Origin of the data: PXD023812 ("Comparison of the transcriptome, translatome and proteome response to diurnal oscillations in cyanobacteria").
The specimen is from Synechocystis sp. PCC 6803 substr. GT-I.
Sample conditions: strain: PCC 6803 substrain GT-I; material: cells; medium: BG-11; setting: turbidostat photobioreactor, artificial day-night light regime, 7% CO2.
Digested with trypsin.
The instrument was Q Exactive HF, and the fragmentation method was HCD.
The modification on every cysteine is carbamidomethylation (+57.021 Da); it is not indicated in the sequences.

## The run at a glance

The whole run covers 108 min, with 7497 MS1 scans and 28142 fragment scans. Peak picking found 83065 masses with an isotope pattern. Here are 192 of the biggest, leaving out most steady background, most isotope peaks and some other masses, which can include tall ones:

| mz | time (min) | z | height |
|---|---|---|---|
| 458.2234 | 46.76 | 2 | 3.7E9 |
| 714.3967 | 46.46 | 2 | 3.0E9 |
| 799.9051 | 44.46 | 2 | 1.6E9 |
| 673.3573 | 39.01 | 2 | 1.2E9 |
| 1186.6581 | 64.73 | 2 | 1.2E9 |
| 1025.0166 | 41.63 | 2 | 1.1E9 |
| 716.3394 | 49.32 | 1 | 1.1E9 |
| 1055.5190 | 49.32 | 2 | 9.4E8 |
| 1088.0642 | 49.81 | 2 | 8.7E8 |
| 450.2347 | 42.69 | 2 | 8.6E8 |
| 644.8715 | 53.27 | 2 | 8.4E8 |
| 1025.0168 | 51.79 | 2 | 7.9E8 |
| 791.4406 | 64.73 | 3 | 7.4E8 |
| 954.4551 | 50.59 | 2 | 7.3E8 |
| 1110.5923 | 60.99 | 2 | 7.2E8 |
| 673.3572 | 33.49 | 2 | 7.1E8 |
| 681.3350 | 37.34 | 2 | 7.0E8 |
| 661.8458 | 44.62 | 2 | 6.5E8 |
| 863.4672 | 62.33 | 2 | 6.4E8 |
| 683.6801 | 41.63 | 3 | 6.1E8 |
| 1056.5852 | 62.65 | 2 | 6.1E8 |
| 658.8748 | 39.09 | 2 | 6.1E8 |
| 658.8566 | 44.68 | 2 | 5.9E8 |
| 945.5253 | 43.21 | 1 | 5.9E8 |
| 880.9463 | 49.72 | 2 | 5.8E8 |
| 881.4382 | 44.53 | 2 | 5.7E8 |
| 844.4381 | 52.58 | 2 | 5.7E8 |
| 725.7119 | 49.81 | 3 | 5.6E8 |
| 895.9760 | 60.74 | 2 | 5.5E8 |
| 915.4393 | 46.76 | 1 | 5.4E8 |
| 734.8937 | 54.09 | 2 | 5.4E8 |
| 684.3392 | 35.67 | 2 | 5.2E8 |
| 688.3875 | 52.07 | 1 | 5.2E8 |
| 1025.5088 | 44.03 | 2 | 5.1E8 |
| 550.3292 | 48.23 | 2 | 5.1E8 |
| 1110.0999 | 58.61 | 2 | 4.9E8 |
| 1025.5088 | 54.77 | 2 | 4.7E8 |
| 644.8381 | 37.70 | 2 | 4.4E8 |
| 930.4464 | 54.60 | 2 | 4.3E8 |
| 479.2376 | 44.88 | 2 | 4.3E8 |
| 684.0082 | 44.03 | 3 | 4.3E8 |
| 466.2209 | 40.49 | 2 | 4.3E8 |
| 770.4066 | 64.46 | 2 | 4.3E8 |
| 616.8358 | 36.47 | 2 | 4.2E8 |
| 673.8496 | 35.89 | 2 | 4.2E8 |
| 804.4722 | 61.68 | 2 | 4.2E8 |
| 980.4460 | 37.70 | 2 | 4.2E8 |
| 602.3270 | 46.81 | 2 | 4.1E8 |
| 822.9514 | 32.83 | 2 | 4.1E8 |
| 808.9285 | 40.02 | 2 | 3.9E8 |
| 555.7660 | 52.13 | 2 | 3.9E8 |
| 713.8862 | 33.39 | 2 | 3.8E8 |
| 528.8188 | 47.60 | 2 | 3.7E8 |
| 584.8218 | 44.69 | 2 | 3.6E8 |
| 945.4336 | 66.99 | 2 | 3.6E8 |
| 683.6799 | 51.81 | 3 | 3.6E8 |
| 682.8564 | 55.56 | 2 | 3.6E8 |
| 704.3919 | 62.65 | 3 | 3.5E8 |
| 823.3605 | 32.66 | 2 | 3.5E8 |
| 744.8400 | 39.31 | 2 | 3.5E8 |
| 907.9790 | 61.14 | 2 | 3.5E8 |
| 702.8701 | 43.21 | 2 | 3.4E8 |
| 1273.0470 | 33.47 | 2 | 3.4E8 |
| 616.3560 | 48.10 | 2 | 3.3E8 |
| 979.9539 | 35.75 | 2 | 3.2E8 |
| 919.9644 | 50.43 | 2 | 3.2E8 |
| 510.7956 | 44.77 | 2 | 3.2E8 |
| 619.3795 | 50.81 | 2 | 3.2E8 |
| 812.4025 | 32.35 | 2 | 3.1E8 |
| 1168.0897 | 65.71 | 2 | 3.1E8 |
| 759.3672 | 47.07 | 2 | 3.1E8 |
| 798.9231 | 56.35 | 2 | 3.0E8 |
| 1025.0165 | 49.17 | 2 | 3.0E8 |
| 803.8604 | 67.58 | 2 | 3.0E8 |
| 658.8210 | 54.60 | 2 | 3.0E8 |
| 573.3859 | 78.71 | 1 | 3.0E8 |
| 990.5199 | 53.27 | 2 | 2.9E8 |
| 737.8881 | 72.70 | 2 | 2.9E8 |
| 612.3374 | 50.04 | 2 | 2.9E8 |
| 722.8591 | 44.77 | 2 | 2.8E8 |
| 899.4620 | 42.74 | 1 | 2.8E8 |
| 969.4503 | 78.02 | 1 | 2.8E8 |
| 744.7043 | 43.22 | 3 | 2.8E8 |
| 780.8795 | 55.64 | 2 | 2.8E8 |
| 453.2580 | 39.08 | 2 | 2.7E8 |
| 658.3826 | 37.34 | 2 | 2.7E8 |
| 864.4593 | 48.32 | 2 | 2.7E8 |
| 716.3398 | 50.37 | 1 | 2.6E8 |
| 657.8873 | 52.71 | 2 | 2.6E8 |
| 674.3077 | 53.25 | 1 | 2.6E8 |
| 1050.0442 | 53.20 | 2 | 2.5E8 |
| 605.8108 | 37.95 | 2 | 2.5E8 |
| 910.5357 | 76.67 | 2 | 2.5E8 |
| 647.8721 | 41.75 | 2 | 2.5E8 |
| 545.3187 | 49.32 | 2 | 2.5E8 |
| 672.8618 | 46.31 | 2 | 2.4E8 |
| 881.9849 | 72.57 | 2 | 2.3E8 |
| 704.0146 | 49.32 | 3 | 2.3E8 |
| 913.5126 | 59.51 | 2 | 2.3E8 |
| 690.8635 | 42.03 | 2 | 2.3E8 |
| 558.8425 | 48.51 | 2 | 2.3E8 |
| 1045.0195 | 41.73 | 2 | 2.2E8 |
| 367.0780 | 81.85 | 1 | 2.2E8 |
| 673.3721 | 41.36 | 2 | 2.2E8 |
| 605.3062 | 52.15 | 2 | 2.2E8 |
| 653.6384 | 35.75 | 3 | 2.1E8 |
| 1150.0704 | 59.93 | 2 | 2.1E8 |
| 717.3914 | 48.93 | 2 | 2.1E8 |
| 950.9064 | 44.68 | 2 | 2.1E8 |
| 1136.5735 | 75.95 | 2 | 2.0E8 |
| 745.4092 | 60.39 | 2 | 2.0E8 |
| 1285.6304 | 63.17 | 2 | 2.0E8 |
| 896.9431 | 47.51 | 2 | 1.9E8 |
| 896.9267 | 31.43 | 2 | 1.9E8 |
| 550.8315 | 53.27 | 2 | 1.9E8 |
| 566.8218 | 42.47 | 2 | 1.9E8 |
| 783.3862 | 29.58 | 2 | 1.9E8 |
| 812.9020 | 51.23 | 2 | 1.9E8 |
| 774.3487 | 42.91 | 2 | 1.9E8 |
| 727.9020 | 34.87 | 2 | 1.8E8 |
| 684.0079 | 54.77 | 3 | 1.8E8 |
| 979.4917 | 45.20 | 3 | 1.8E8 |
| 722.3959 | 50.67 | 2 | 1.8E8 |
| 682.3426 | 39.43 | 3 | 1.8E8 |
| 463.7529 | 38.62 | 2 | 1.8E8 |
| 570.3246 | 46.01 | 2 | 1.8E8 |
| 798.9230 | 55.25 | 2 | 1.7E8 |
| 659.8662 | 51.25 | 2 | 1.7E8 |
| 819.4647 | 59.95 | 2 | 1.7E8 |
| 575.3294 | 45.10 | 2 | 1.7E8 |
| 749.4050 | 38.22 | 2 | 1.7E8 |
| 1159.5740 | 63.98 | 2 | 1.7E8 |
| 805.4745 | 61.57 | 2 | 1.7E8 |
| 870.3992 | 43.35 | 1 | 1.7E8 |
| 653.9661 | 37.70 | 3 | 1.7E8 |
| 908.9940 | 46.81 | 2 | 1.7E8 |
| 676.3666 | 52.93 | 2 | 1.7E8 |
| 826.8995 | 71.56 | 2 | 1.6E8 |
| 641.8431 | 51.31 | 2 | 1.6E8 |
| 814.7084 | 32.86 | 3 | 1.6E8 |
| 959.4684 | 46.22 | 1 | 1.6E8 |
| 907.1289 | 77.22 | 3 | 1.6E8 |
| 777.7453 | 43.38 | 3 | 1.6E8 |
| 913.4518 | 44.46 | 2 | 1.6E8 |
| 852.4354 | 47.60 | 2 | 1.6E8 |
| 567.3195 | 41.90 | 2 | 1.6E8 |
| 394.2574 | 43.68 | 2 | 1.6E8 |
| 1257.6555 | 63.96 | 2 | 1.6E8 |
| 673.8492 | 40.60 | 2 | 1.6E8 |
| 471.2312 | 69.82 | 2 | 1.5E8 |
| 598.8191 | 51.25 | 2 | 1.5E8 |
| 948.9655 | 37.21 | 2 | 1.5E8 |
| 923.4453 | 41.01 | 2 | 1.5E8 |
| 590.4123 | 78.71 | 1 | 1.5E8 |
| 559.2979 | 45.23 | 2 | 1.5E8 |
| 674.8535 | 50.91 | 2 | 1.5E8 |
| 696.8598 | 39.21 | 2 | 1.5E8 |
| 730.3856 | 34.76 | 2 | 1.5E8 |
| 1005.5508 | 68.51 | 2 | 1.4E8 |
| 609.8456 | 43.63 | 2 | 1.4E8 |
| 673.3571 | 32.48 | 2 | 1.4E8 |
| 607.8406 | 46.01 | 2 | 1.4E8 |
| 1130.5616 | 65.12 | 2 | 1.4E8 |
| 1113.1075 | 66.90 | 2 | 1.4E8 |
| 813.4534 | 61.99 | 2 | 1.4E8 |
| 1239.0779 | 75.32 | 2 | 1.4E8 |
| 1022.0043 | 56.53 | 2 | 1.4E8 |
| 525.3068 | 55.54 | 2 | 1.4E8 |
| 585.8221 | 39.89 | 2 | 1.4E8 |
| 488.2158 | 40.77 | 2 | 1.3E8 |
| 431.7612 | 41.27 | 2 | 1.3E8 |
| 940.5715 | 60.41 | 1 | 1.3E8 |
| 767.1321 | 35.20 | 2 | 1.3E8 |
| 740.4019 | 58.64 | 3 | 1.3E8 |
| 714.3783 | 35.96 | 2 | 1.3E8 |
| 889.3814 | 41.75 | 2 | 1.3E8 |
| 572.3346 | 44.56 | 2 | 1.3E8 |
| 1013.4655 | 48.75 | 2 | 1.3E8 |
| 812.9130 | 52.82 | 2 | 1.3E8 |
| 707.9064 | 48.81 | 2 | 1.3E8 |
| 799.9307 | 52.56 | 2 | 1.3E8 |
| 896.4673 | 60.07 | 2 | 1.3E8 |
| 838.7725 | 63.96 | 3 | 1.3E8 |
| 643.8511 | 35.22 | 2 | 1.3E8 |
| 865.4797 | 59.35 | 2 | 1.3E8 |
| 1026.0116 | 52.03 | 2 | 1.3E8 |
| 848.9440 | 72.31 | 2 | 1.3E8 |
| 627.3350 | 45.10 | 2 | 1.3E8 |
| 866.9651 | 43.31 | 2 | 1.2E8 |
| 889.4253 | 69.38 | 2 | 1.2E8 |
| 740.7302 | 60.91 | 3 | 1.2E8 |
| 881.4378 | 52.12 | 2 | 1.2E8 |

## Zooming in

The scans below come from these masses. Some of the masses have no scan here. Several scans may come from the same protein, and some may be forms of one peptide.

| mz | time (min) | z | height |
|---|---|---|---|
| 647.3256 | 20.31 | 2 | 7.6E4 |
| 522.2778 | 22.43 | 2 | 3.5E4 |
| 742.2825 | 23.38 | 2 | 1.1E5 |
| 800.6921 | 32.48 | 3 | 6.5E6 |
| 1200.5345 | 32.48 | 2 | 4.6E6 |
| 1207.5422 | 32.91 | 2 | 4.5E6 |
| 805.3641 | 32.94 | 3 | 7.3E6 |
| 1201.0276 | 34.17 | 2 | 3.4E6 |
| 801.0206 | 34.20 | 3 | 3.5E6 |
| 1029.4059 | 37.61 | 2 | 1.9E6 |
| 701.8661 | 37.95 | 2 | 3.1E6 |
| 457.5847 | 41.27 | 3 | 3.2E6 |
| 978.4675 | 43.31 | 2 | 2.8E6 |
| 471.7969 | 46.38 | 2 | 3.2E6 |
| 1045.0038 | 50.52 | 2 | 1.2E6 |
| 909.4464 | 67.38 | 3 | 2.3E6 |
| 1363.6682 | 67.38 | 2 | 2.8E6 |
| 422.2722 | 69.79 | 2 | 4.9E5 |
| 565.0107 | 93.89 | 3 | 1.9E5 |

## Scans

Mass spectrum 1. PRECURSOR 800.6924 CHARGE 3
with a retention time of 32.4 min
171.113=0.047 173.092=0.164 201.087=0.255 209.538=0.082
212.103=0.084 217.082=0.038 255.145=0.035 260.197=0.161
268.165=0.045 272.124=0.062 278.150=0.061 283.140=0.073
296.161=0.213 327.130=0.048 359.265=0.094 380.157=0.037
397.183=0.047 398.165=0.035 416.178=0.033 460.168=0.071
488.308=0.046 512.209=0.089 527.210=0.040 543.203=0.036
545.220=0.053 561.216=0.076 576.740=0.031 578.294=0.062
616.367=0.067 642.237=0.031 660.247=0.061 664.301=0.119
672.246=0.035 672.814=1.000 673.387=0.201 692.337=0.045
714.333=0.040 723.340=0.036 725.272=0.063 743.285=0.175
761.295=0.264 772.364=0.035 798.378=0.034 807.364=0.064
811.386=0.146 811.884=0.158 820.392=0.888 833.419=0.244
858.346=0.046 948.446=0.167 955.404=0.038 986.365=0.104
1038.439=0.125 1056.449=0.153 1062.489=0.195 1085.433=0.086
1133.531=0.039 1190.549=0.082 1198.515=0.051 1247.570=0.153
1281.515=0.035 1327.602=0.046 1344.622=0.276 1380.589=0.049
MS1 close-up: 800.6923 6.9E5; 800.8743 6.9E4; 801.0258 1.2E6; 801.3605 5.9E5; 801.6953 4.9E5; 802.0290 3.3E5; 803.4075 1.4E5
Best hit: AEAGSEDTPPTPGGANDCGGAEVIK
Chance of being right: 99%
Peaks accounted for: a2 = 173.09; b2 = 201.09; int PGG = 212.10; int SE = 217.08; y2 = 260.20; b3 = 272.12; int TPP-H2O = 278.15; int PGGA = 283.14; int TPP = 296.16; y3 = 359.27; int PGGAN = 397.18; b5-H2O = 398.17; b5 = 416.18; y4 = 488.31; int PGGAND = 512.21; b6-H2O = 527.21; b6 = 545.22; y6 = 616.37; b7-H2O = 642.24; b7 = 660.25; y14-NH3++ = 664.30; y14++ = 672.81; y7 = 673.39; y15-H2O++ = 714.33; y15++ = 723.34; b8-H2O = 743.29; b8 = 761.30; y17-H2O++ = 811.39; y17-NH3++ = 811.88; y17++ = 820.39; y8 = 833.42; b9 = 858.35; y9 = 948.45; b10 = 955.40; b11-H2O = 1038.44; b11 = 1056.45; y10 = 1062.49; y11 = 1133.53; y12 = 1190.55; y13 = 1247.57; y14-NH3 = 1327.60; y14 = 1344.62

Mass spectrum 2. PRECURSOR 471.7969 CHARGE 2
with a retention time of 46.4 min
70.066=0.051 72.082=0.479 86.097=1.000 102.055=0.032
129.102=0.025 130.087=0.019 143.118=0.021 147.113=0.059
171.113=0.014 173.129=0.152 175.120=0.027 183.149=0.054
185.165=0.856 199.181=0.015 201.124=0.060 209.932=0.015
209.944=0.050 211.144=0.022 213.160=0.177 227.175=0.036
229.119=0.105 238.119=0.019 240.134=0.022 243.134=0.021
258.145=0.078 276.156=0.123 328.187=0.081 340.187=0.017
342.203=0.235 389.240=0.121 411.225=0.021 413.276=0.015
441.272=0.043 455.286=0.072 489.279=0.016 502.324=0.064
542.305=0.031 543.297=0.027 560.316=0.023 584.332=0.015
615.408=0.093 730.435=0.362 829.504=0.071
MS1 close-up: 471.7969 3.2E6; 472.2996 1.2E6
Best hit: LVDLLIEK
Chance of being right: 99%
Peaks accounted for: V immonium = 72.08; L/I immonium = 86.10; E immonium = 102.06; y1-H2O = 129.10; y1-NH3 = 130.09; y1 = 147.11; a2 = 185.17; int LL-CO = 199.18; int DL-CO = 201.12; b2 = 213.16; int LL = 227.18; int DL = 229.12; int IE = 243.13; y2-H2O = 258.15; y2 = 276.16; b3 = 328.19; int DLL = 342.20; y3 = 389.24; a4 = 413.28; b4 = 441.27; int DLLI = 455.29; y4 = 502.32; y5 = 615.41; y6 = 730.44; y7 = 829.50

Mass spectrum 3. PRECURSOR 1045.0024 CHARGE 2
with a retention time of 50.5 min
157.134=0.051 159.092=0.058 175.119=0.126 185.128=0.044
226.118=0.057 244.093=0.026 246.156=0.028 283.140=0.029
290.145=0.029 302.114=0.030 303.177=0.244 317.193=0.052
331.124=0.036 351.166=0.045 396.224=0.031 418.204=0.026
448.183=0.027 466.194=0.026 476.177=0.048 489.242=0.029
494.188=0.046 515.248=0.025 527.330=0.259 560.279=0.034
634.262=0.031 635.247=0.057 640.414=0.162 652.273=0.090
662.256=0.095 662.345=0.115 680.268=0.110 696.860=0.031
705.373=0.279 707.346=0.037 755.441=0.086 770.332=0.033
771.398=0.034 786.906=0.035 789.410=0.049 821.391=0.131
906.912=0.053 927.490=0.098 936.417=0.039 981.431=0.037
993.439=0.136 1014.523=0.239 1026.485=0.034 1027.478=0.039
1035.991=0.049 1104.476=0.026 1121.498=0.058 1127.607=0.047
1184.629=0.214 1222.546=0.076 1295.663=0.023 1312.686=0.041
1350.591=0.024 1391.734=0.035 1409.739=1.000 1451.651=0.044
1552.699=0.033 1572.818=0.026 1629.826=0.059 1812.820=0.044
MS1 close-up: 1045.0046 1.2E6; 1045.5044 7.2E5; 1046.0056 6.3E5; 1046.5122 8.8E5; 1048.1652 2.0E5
Best hit: WDGTGYPQGLSGDDIPIAAR
Chance of being right: 99%
Peaks accounted for: int IA-CO = 157.13; W immonium = 159.09; y1 = 175.12; int IA = 185.13; int PQ = 226.12; y2 = 246.16; int PQG = 283.14; b2 = 302.11; y3 = 317.19; int DGTG = 331.12; int PQGL = 396.22; y5 = 527.33; y6 = 640.41; a6 = 652.27; b6-H2O = 662.26; b6 = 680.27; y14-NH3++ = 696.86; y14++ = 705.37; y7 = 755.44; y15++ = 786.91; y9 = 927.49; y10 = 1014.52; precursor-H2O++ = 1035.99; y11 = 1127.61; y12 = 1184.63; y13-NH3 = 1295.66; y13 = 1312.69; y14-H2O = 1391.73; y14 = 1409.74; y16 = 1629.83

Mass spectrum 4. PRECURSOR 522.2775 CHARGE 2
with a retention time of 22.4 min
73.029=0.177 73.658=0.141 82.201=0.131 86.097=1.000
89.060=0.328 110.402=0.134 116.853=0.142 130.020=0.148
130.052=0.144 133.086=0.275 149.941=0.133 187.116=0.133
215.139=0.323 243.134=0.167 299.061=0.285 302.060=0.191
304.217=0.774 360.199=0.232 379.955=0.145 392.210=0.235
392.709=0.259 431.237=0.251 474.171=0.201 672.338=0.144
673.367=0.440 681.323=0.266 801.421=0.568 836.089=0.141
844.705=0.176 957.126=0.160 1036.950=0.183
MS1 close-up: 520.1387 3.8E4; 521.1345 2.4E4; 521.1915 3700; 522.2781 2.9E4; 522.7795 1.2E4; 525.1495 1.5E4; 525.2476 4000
Best hit: IEQELANAR
Chance of being right: 99%
Peaks accounted for: L/I immonium = 86.10; a2 = 215.14; b2 = 243.13; y3 = 360.20; y7-H2O++ = 392.21; y4 = 431.24; y6 = 673.37; y7 = 801.42

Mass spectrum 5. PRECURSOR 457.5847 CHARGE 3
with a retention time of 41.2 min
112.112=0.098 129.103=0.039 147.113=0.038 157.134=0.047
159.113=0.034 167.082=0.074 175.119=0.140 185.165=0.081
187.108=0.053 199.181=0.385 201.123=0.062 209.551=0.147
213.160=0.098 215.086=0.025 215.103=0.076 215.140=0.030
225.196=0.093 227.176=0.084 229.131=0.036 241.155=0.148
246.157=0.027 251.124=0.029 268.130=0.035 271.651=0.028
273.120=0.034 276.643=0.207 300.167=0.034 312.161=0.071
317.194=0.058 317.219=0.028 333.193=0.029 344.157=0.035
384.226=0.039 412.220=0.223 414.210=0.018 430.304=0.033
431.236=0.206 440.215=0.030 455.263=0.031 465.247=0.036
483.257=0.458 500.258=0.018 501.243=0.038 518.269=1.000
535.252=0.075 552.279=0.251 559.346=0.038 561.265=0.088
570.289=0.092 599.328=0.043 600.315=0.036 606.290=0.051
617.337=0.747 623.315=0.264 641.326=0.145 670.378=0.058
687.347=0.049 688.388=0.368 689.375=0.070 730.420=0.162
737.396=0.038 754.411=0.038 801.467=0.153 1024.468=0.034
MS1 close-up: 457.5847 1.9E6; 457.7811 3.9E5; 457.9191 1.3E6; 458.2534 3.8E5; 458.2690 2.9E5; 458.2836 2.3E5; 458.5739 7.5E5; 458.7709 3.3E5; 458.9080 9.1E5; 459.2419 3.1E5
Best hit: not identified

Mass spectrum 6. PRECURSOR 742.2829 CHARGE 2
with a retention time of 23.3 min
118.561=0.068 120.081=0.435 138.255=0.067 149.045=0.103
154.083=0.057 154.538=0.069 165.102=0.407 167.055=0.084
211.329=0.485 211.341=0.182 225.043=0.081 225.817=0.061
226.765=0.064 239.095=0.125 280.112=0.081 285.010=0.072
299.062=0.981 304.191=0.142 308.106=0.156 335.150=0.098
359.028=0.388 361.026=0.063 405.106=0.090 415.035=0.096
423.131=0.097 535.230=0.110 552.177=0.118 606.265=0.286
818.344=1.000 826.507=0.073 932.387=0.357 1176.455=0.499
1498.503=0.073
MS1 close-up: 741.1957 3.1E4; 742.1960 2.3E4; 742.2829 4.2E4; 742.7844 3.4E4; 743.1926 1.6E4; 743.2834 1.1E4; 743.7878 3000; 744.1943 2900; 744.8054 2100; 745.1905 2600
Best hit: FCDENPDAAECR
Chance of being right: 99%
Peaks accounted for: F immonium = 120.08; a2 = 280.11; b2 = 308.11; y2 = 335.15; int CDE = 405.11; b3 = 423.13; y4 = 535.23; b4 = 552.18; y5 = 606.27; y7 = 818.34; y8 = 932.39; y10 = 1176.46

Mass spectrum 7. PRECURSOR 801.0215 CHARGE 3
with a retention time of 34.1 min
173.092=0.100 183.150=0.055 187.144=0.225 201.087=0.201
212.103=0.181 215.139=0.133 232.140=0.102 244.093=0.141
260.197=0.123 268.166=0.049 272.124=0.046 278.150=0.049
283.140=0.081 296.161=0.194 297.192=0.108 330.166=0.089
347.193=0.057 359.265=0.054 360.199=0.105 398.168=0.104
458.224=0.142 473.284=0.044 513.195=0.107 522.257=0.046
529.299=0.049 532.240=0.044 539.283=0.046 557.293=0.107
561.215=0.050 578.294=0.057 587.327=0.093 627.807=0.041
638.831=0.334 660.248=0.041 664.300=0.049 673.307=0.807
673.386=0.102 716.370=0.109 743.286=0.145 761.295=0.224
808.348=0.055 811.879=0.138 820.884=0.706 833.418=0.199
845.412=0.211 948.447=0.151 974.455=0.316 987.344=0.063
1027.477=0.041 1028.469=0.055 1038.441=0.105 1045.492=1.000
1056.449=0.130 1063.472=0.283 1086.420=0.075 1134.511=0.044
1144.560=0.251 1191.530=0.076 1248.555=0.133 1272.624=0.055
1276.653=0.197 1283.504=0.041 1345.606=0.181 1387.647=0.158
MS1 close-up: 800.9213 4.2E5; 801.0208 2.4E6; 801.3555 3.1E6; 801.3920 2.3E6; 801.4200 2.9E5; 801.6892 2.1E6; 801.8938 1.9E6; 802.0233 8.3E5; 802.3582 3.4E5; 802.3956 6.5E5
Against scan 1, this peptide measures about 0.99 Da heavier. Shared peaks include scan 1's b7, b8, b11, y2, y3, y7, y8 and y9. Moved by the same mass: that scan's y10 to 1063.47, y11 to 1134.51, y12 to 1191.53, y13 to 1248.56, y14 to 1345.61.
Best hit: AEAGSEDTPPTPGGAN[Deamidated]DCGGAEVIK
Chance of being right: 99%
Peaks accounted for: a2 = 173.09; b2 = 201.09; int PGG = 212.10; int GAN[Deamidated] = 244.09; y2 = 260.20; b3 = 272.12; int TPP-H2O = 278.15; int PGGA = 283.14; int TPP = 296.16; y3 = 359.27; b5-H2O = 398.17; int PGGAN[Deamidated]D = 513.20; y10++ = 532.24; b7 = 660.25; y14-H2O++ = 664.30; y14++ = 673.31; y7 = 673.39; b8-H2O = 743.29; b8 = 761.30; y17-H2O++ = 811.88; y17++ = 820.88; y8 = 833.42; y9 = 948.45; b11-H2O = 1038.44; b11 = 1056.45; y10 = 1063.47; y11 = 1134.51; y12 = 1191.53; y13 = 1248.56; y14 = 1345.61

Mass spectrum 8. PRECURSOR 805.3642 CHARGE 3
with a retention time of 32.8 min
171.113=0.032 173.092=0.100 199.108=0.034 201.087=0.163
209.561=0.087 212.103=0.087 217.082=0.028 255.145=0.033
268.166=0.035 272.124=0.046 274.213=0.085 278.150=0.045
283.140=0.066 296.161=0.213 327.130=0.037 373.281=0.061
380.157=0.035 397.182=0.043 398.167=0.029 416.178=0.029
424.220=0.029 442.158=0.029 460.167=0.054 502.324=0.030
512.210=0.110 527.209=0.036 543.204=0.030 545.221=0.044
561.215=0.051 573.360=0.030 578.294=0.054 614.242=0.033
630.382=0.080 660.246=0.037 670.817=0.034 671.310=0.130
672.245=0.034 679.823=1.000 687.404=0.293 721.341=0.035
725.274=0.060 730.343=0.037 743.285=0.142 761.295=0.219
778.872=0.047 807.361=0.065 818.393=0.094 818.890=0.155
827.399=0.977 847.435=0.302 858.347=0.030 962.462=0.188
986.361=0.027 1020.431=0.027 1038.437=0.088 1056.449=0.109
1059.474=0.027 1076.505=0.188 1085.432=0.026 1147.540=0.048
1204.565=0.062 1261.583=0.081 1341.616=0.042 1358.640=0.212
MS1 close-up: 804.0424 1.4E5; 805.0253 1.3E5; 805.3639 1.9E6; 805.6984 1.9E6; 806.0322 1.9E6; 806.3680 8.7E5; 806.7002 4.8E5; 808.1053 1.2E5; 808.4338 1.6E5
Best hit: not identified

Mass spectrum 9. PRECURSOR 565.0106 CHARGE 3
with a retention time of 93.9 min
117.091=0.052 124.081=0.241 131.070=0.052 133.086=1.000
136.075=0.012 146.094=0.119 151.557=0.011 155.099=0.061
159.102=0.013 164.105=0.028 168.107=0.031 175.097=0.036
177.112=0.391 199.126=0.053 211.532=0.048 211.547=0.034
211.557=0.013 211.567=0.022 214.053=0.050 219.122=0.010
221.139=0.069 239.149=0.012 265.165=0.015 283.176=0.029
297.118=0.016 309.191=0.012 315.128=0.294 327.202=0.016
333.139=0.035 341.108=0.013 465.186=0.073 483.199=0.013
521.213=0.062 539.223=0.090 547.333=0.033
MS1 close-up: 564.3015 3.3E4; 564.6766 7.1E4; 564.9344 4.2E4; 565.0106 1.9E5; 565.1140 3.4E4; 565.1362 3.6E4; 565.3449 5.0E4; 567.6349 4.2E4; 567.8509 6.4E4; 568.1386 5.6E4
Best hit: no reliable match

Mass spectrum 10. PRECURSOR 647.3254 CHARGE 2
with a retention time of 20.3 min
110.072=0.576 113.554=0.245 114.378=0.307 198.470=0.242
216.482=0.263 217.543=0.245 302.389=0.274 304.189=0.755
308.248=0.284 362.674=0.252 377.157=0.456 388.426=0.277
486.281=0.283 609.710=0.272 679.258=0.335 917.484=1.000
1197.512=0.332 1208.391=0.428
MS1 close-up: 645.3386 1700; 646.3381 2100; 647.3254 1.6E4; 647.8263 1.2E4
Best hit: [Gln->pyro-Glu]-QQHPTQTTLEK
Chance of being right: 60%
Peaks accounted for: H immonium = 110.07; b3 = 377.16; y8 = 917.48

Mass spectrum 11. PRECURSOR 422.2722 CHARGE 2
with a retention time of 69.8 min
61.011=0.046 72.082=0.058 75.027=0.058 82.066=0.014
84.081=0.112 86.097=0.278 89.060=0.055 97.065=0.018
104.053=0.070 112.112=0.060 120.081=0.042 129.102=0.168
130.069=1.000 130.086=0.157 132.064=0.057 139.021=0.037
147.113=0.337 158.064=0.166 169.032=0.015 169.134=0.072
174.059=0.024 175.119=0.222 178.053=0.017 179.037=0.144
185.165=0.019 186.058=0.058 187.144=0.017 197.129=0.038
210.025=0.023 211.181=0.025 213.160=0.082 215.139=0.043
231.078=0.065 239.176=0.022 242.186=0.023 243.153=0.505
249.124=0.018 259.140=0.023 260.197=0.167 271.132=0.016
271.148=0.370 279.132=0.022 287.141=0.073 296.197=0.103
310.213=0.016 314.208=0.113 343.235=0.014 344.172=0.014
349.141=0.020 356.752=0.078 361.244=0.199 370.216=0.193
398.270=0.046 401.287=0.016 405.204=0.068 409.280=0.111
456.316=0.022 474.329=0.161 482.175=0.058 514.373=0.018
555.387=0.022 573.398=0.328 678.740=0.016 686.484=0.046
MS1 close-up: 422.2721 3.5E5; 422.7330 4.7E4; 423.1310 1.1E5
Best hit: [Delta:H(2)C(2)]-MLVLTLK
Chance of being right: 90%
Peaks accounted for: V immonium = 72.08; K-NH3 immonium = 84.08; L/I immonium = 86.10; M immonium = 104.05; y1-H2O = 129.10; a1 = 130.07; y1-NH3 = 130.09; y1 = 147.11; b1 = 158.06; int LV-CO = 185.17; int LT-CO = 187.14; int LT-H2O = 197.13; int LV = 213.16; int LT = 215.14; y2-H2O = 242.19; a2 = 243.15; y2 = 260.20; b2 = 271.15; int VLT-H2O = 296.20; int VLT = 314.21; y3-H2O = 343.24; y3 = 361.24; b3 = 370.22; y4-H2O = 456.32; y4 = 474.33; y5-H2O = 555.39; y5 = 573.40; y6 = 686.48

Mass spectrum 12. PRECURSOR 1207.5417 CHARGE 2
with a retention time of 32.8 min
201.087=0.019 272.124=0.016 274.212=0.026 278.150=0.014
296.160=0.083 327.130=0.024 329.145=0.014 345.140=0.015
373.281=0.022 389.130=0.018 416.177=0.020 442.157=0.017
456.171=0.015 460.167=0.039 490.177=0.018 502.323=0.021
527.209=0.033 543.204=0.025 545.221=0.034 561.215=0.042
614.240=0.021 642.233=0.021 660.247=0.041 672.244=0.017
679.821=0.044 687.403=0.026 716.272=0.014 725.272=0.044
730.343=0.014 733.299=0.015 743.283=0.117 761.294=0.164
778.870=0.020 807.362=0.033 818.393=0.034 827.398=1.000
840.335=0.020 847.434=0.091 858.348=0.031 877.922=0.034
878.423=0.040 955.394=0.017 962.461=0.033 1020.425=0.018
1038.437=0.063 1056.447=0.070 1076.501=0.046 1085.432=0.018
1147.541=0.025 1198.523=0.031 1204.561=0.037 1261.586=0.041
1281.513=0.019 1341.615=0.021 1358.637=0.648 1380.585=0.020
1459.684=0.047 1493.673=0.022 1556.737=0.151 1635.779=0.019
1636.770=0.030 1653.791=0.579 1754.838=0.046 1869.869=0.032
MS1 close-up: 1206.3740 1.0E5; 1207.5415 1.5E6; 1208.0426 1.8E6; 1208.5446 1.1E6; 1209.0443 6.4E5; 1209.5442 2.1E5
Best hit: no confident match

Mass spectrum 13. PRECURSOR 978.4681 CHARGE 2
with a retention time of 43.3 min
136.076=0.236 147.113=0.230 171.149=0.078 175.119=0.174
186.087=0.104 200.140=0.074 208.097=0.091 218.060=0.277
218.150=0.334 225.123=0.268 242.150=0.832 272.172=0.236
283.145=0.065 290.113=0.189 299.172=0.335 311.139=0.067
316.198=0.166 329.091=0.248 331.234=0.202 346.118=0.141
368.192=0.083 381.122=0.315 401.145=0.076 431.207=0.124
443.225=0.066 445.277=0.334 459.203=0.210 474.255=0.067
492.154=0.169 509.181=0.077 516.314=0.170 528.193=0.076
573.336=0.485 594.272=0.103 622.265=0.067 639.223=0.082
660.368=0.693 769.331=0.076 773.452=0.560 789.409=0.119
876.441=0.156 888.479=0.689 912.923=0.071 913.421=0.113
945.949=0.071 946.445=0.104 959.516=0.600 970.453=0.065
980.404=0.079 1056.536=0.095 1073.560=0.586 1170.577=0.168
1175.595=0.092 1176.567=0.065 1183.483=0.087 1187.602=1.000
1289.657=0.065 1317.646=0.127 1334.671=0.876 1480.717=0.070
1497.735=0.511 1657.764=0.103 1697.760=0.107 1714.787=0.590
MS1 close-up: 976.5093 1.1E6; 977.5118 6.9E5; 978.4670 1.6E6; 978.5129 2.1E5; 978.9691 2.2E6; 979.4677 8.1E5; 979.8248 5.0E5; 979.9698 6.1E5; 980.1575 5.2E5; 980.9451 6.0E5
Best hit: LQGCYFNNADLSGANLAK
Chance of being right: 99%
Peaks accounted for: Y immonium = 136.08; y1 = 147.11; int QG = 186.09; y2-H2O = 200.14; int GC = 218.06; y2 = 218.15; b2-NH3 = 225.12; b2 = 242.15; int YF-CO = 283.15; b3 = 299.17; int YF = 311.14; y3 = 331.23; int QGC = 346.12; int GCY = 381.12; a4 = 431.21; y4 = 445.28; b4 = 459.20; int QGCY = 509.18; y5 = 516.31; int GCYF = 528.19; y6 = 573.34; a5 = 594.27; b5 = 622.27; y7 = 660.37; b6 = 769.33; y8 = 773.45; y9 = 888.48; y17-H2O++ = 912.92; y17-NH3++ = 913.42; y10 = 959.52; y11-NH3 = 1056.54; y11 = 1073.56; y12-NH3 = 1170.58; b10 = 1183.48; y12 = 1187.60; y13-NH3 = 1317.65; y13 = 1334.67; y14-NH3 = 1480.72; y14 = 1497.74; y15 = 1657.76; y16-NH3 = 1697.76; y16 = 1714.79

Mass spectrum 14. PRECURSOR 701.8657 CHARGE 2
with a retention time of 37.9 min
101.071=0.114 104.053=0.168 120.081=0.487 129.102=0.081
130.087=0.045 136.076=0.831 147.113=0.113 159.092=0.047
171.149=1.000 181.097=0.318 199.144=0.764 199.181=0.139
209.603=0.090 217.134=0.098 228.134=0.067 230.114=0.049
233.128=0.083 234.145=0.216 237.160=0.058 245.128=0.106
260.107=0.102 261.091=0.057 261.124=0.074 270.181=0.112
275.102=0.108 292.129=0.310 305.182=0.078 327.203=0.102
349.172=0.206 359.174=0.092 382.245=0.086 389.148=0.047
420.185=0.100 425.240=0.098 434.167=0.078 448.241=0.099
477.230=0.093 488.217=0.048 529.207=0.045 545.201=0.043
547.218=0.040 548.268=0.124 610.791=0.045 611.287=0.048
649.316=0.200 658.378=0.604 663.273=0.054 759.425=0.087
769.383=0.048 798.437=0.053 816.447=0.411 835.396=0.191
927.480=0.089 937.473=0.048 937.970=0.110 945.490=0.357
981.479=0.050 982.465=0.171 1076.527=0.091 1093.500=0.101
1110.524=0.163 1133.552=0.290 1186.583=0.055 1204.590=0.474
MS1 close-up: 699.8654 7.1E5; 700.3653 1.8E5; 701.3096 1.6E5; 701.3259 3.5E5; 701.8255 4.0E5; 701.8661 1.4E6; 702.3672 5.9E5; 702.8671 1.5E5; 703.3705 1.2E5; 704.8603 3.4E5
Best hit: VVAGMEGTPLVDSK
Chance of being right: 99%
Peaks accounted for: M immonium = 104.05; y1-H2O = 129.10; y1-NH3 = 130.09; y1 = 147.11; a2 = 171.15; b2 = 199.14; int VAG = 228.13; y2 = 234.15; int AGM = 260.11; int ME = 261.09; b3 = 270.18; b4 = 327.20; y3 = 349.17; int VAGM = 359.17; int AGME = 389.15; int PLVD = 425.24; y4 = 448.24; y6 = 658.38; y7 = 759.43; y8-H2O = 798.44; y8 = 816.45; y9-H2O = 927.48; b10-H2O = 937.47; y9 = 945.49; y10 = 1076.53; y11 = 1133.55; y12-H2O = 1186.58; y12 = 1204.59

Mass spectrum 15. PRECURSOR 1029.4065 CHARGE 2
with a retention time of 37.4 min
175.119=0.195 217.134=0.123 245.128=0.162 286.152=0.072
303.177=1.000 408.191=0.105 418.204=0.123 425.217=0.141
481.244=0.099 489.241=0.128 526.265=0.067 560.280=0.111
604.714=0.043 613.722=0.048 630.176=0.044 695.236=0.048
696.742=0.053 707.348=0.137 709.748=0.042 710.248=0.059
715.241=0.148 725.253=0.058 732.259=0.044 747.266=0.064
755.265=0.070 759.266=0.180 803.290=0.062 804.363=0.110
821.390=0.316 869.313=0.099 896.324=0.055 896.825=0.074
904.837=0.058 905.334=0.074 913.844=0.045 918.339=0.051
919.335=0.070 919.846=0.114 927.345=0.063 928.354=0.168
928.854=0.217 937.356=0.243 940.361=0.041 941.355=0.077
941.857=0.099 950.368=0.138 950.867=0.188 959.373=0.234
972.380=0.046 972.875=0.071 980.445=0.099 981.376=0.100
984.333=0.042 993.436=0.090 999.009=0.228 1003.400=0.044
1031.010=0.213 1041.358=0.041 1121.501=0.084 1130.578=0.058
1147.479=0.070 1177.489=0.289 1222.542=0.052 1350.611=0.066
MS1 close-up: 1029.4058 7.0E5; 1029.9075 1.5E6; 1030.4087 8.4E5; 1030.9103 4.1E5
Best hit: none found

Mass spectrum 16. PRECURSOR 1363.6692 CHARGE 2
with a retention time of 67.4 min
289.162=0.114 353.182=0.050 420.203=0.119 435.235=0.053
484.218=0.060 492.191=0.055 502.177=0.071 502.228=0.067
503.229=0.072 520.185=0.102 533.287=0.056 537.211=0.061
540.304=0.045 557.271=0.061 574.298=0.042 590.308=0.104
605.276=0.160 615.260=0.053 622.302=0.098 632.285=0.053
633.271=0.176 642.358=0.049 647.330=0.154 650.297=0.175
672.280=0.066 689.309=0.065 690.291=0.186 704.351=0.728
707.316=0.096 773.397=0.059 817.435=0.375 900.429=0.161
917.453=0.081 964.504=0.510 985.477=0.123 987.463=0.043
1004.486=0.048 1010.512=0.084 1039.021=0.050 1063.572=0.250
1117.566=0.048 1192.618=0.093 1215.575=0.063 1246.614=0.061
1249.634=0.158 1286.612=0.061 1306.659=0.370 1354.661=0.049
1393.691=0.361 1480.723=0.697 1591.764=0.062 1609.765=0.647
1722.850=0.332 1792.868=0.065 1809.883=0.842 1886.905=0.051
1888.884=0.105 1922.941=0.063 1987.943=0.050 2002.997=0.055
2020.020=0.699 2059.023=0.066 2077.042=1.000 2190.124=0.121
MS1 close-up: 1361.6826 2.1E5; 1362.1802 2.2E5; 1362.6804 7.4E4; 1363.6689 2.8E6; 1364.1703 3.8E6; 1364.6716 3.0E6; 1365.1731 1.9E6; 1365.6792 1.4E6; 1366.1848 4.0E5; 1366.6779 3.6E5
Best hit: FGMSNLGPISLESSGGEVFLGGGLMNR
Chance of being right: 99%
Peaks accounted for: y2 = 289.16; y3 = 420.20; b5-NH3 = 520.19; y4 = 533.29; b5 = 537.21; int PISLE = 540.30; y5 = 590.31; a6 = 622.30; b6-H2O = 632.29; b6-NH3 = 633.27; y6 = 647.33; b6 = 650.30; b7-H2O = 689.31; b7-NH3 = 690.29; y7 = 704.35; b7 = 707.32; y8 = 817.44; b9-NH3 = 900.43; b9 = 917.45; y9 = 964.50; b10-NH3 = 987.46; b10 = 1004.49; y20++ = 1010.51; y21++ = 1039.02; y10 = 1063.57; b11 = 1117.57; y11 = 1192.62; b12 = 1246.61; y12 = 1249.63; y13 = 1306.66; precursor-H2O++ = 1354.66; y14 = 1393.69; y15 = 1480.72; y16-H2O = 1591.76; y16 = 1609.77; y17 = 1722.85; y18-NH3 = 1792.87; y18 = 1809.88; y20-NH3 = 2003.00; y20 = 2020.02; y21-H2O = 2059.02; y21 = 2077.04; y22 = 2190.12

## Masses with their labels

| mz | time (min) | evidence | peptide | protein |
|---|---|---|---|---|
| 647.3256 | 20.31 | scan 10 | [Gln->pyro-Glu]-QQHPTQTTLEK (uncertain) | Ssl3364 protein (P73654), if the peptide is right |
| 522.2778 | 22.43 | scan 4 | IEQELANAR | Ssl3364 protein (P73654) |
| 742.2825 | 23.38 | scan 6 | FCDENPDAAECR | Ssl3364 protein (P73654) |
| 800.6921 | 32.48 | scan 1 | AEAGSEDTPPTPGGANDCGGAEVIK | hofG |
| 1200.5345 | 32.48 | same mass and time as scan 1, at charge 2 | AEAGSEDTPPTPGGANDCGGAEVIK | hofG |
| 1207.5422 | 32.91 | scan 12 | unlabelled | - |
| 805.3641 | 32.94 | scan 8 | unlabelled | - |
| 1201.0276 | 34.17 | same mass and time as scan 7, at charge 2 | AEAGSEDTPPTPGGAN[Deamidated]DCGGAEVIK | hofG |
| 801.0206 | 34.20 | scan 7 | AEAGSEDTPPTPGGAN[Deamidated]DCGGAEVIK | hofG |
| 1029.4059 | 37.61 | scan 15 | unlabelled | - |
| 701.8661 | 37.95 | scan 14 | VVAGMEGTPLVDSK | ftsH2 (or a close relative) |
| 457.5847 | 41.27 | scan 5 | unlabelled | - |
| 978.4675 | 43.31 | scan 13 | LQGCYFNNADLSGANLAK | Sll0414 protein (Q55112) |
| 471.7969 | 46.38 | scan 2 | LVDLLIEK | ftsH2 |
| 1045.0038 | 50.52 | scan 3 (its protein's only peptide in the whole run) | WDGTGYPQGLSGDDIPIAAR | Regulatory components of sensory transduction system (P73928) (rests on one peptide) |
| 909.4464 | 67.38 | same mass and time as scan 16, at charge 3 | FGMSNLGPISLESSGGEVFLGGGLMNR | ftsH2 |
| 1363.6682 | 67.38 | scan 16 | FGMSNLGPISLESSGGEVFLGGGLMNR | ftsH2 |
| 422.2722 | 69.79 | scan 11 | [Delta:H(2)C(2)]-MLVLTLK | rpsH |
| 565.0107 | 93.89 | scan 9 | unlabelled | - |

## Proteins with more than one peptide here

- Scans 2, 14 and 16: 3 peptides of ATP-dependent zinc metalloprotease FtsH 2 (ftsH2, Q55700). These scans cover residues 412-425, 526-552 and 592-599 of its 627 residues. 1 of the peptides could also come from a close relative.
- Scans 4 and 6: 2 peptides of Ssl3364 protein (ssl3364, P73654). These scans cover residues 8-16 and 59-70 of its 74 residues. Scan 10 may belong here too.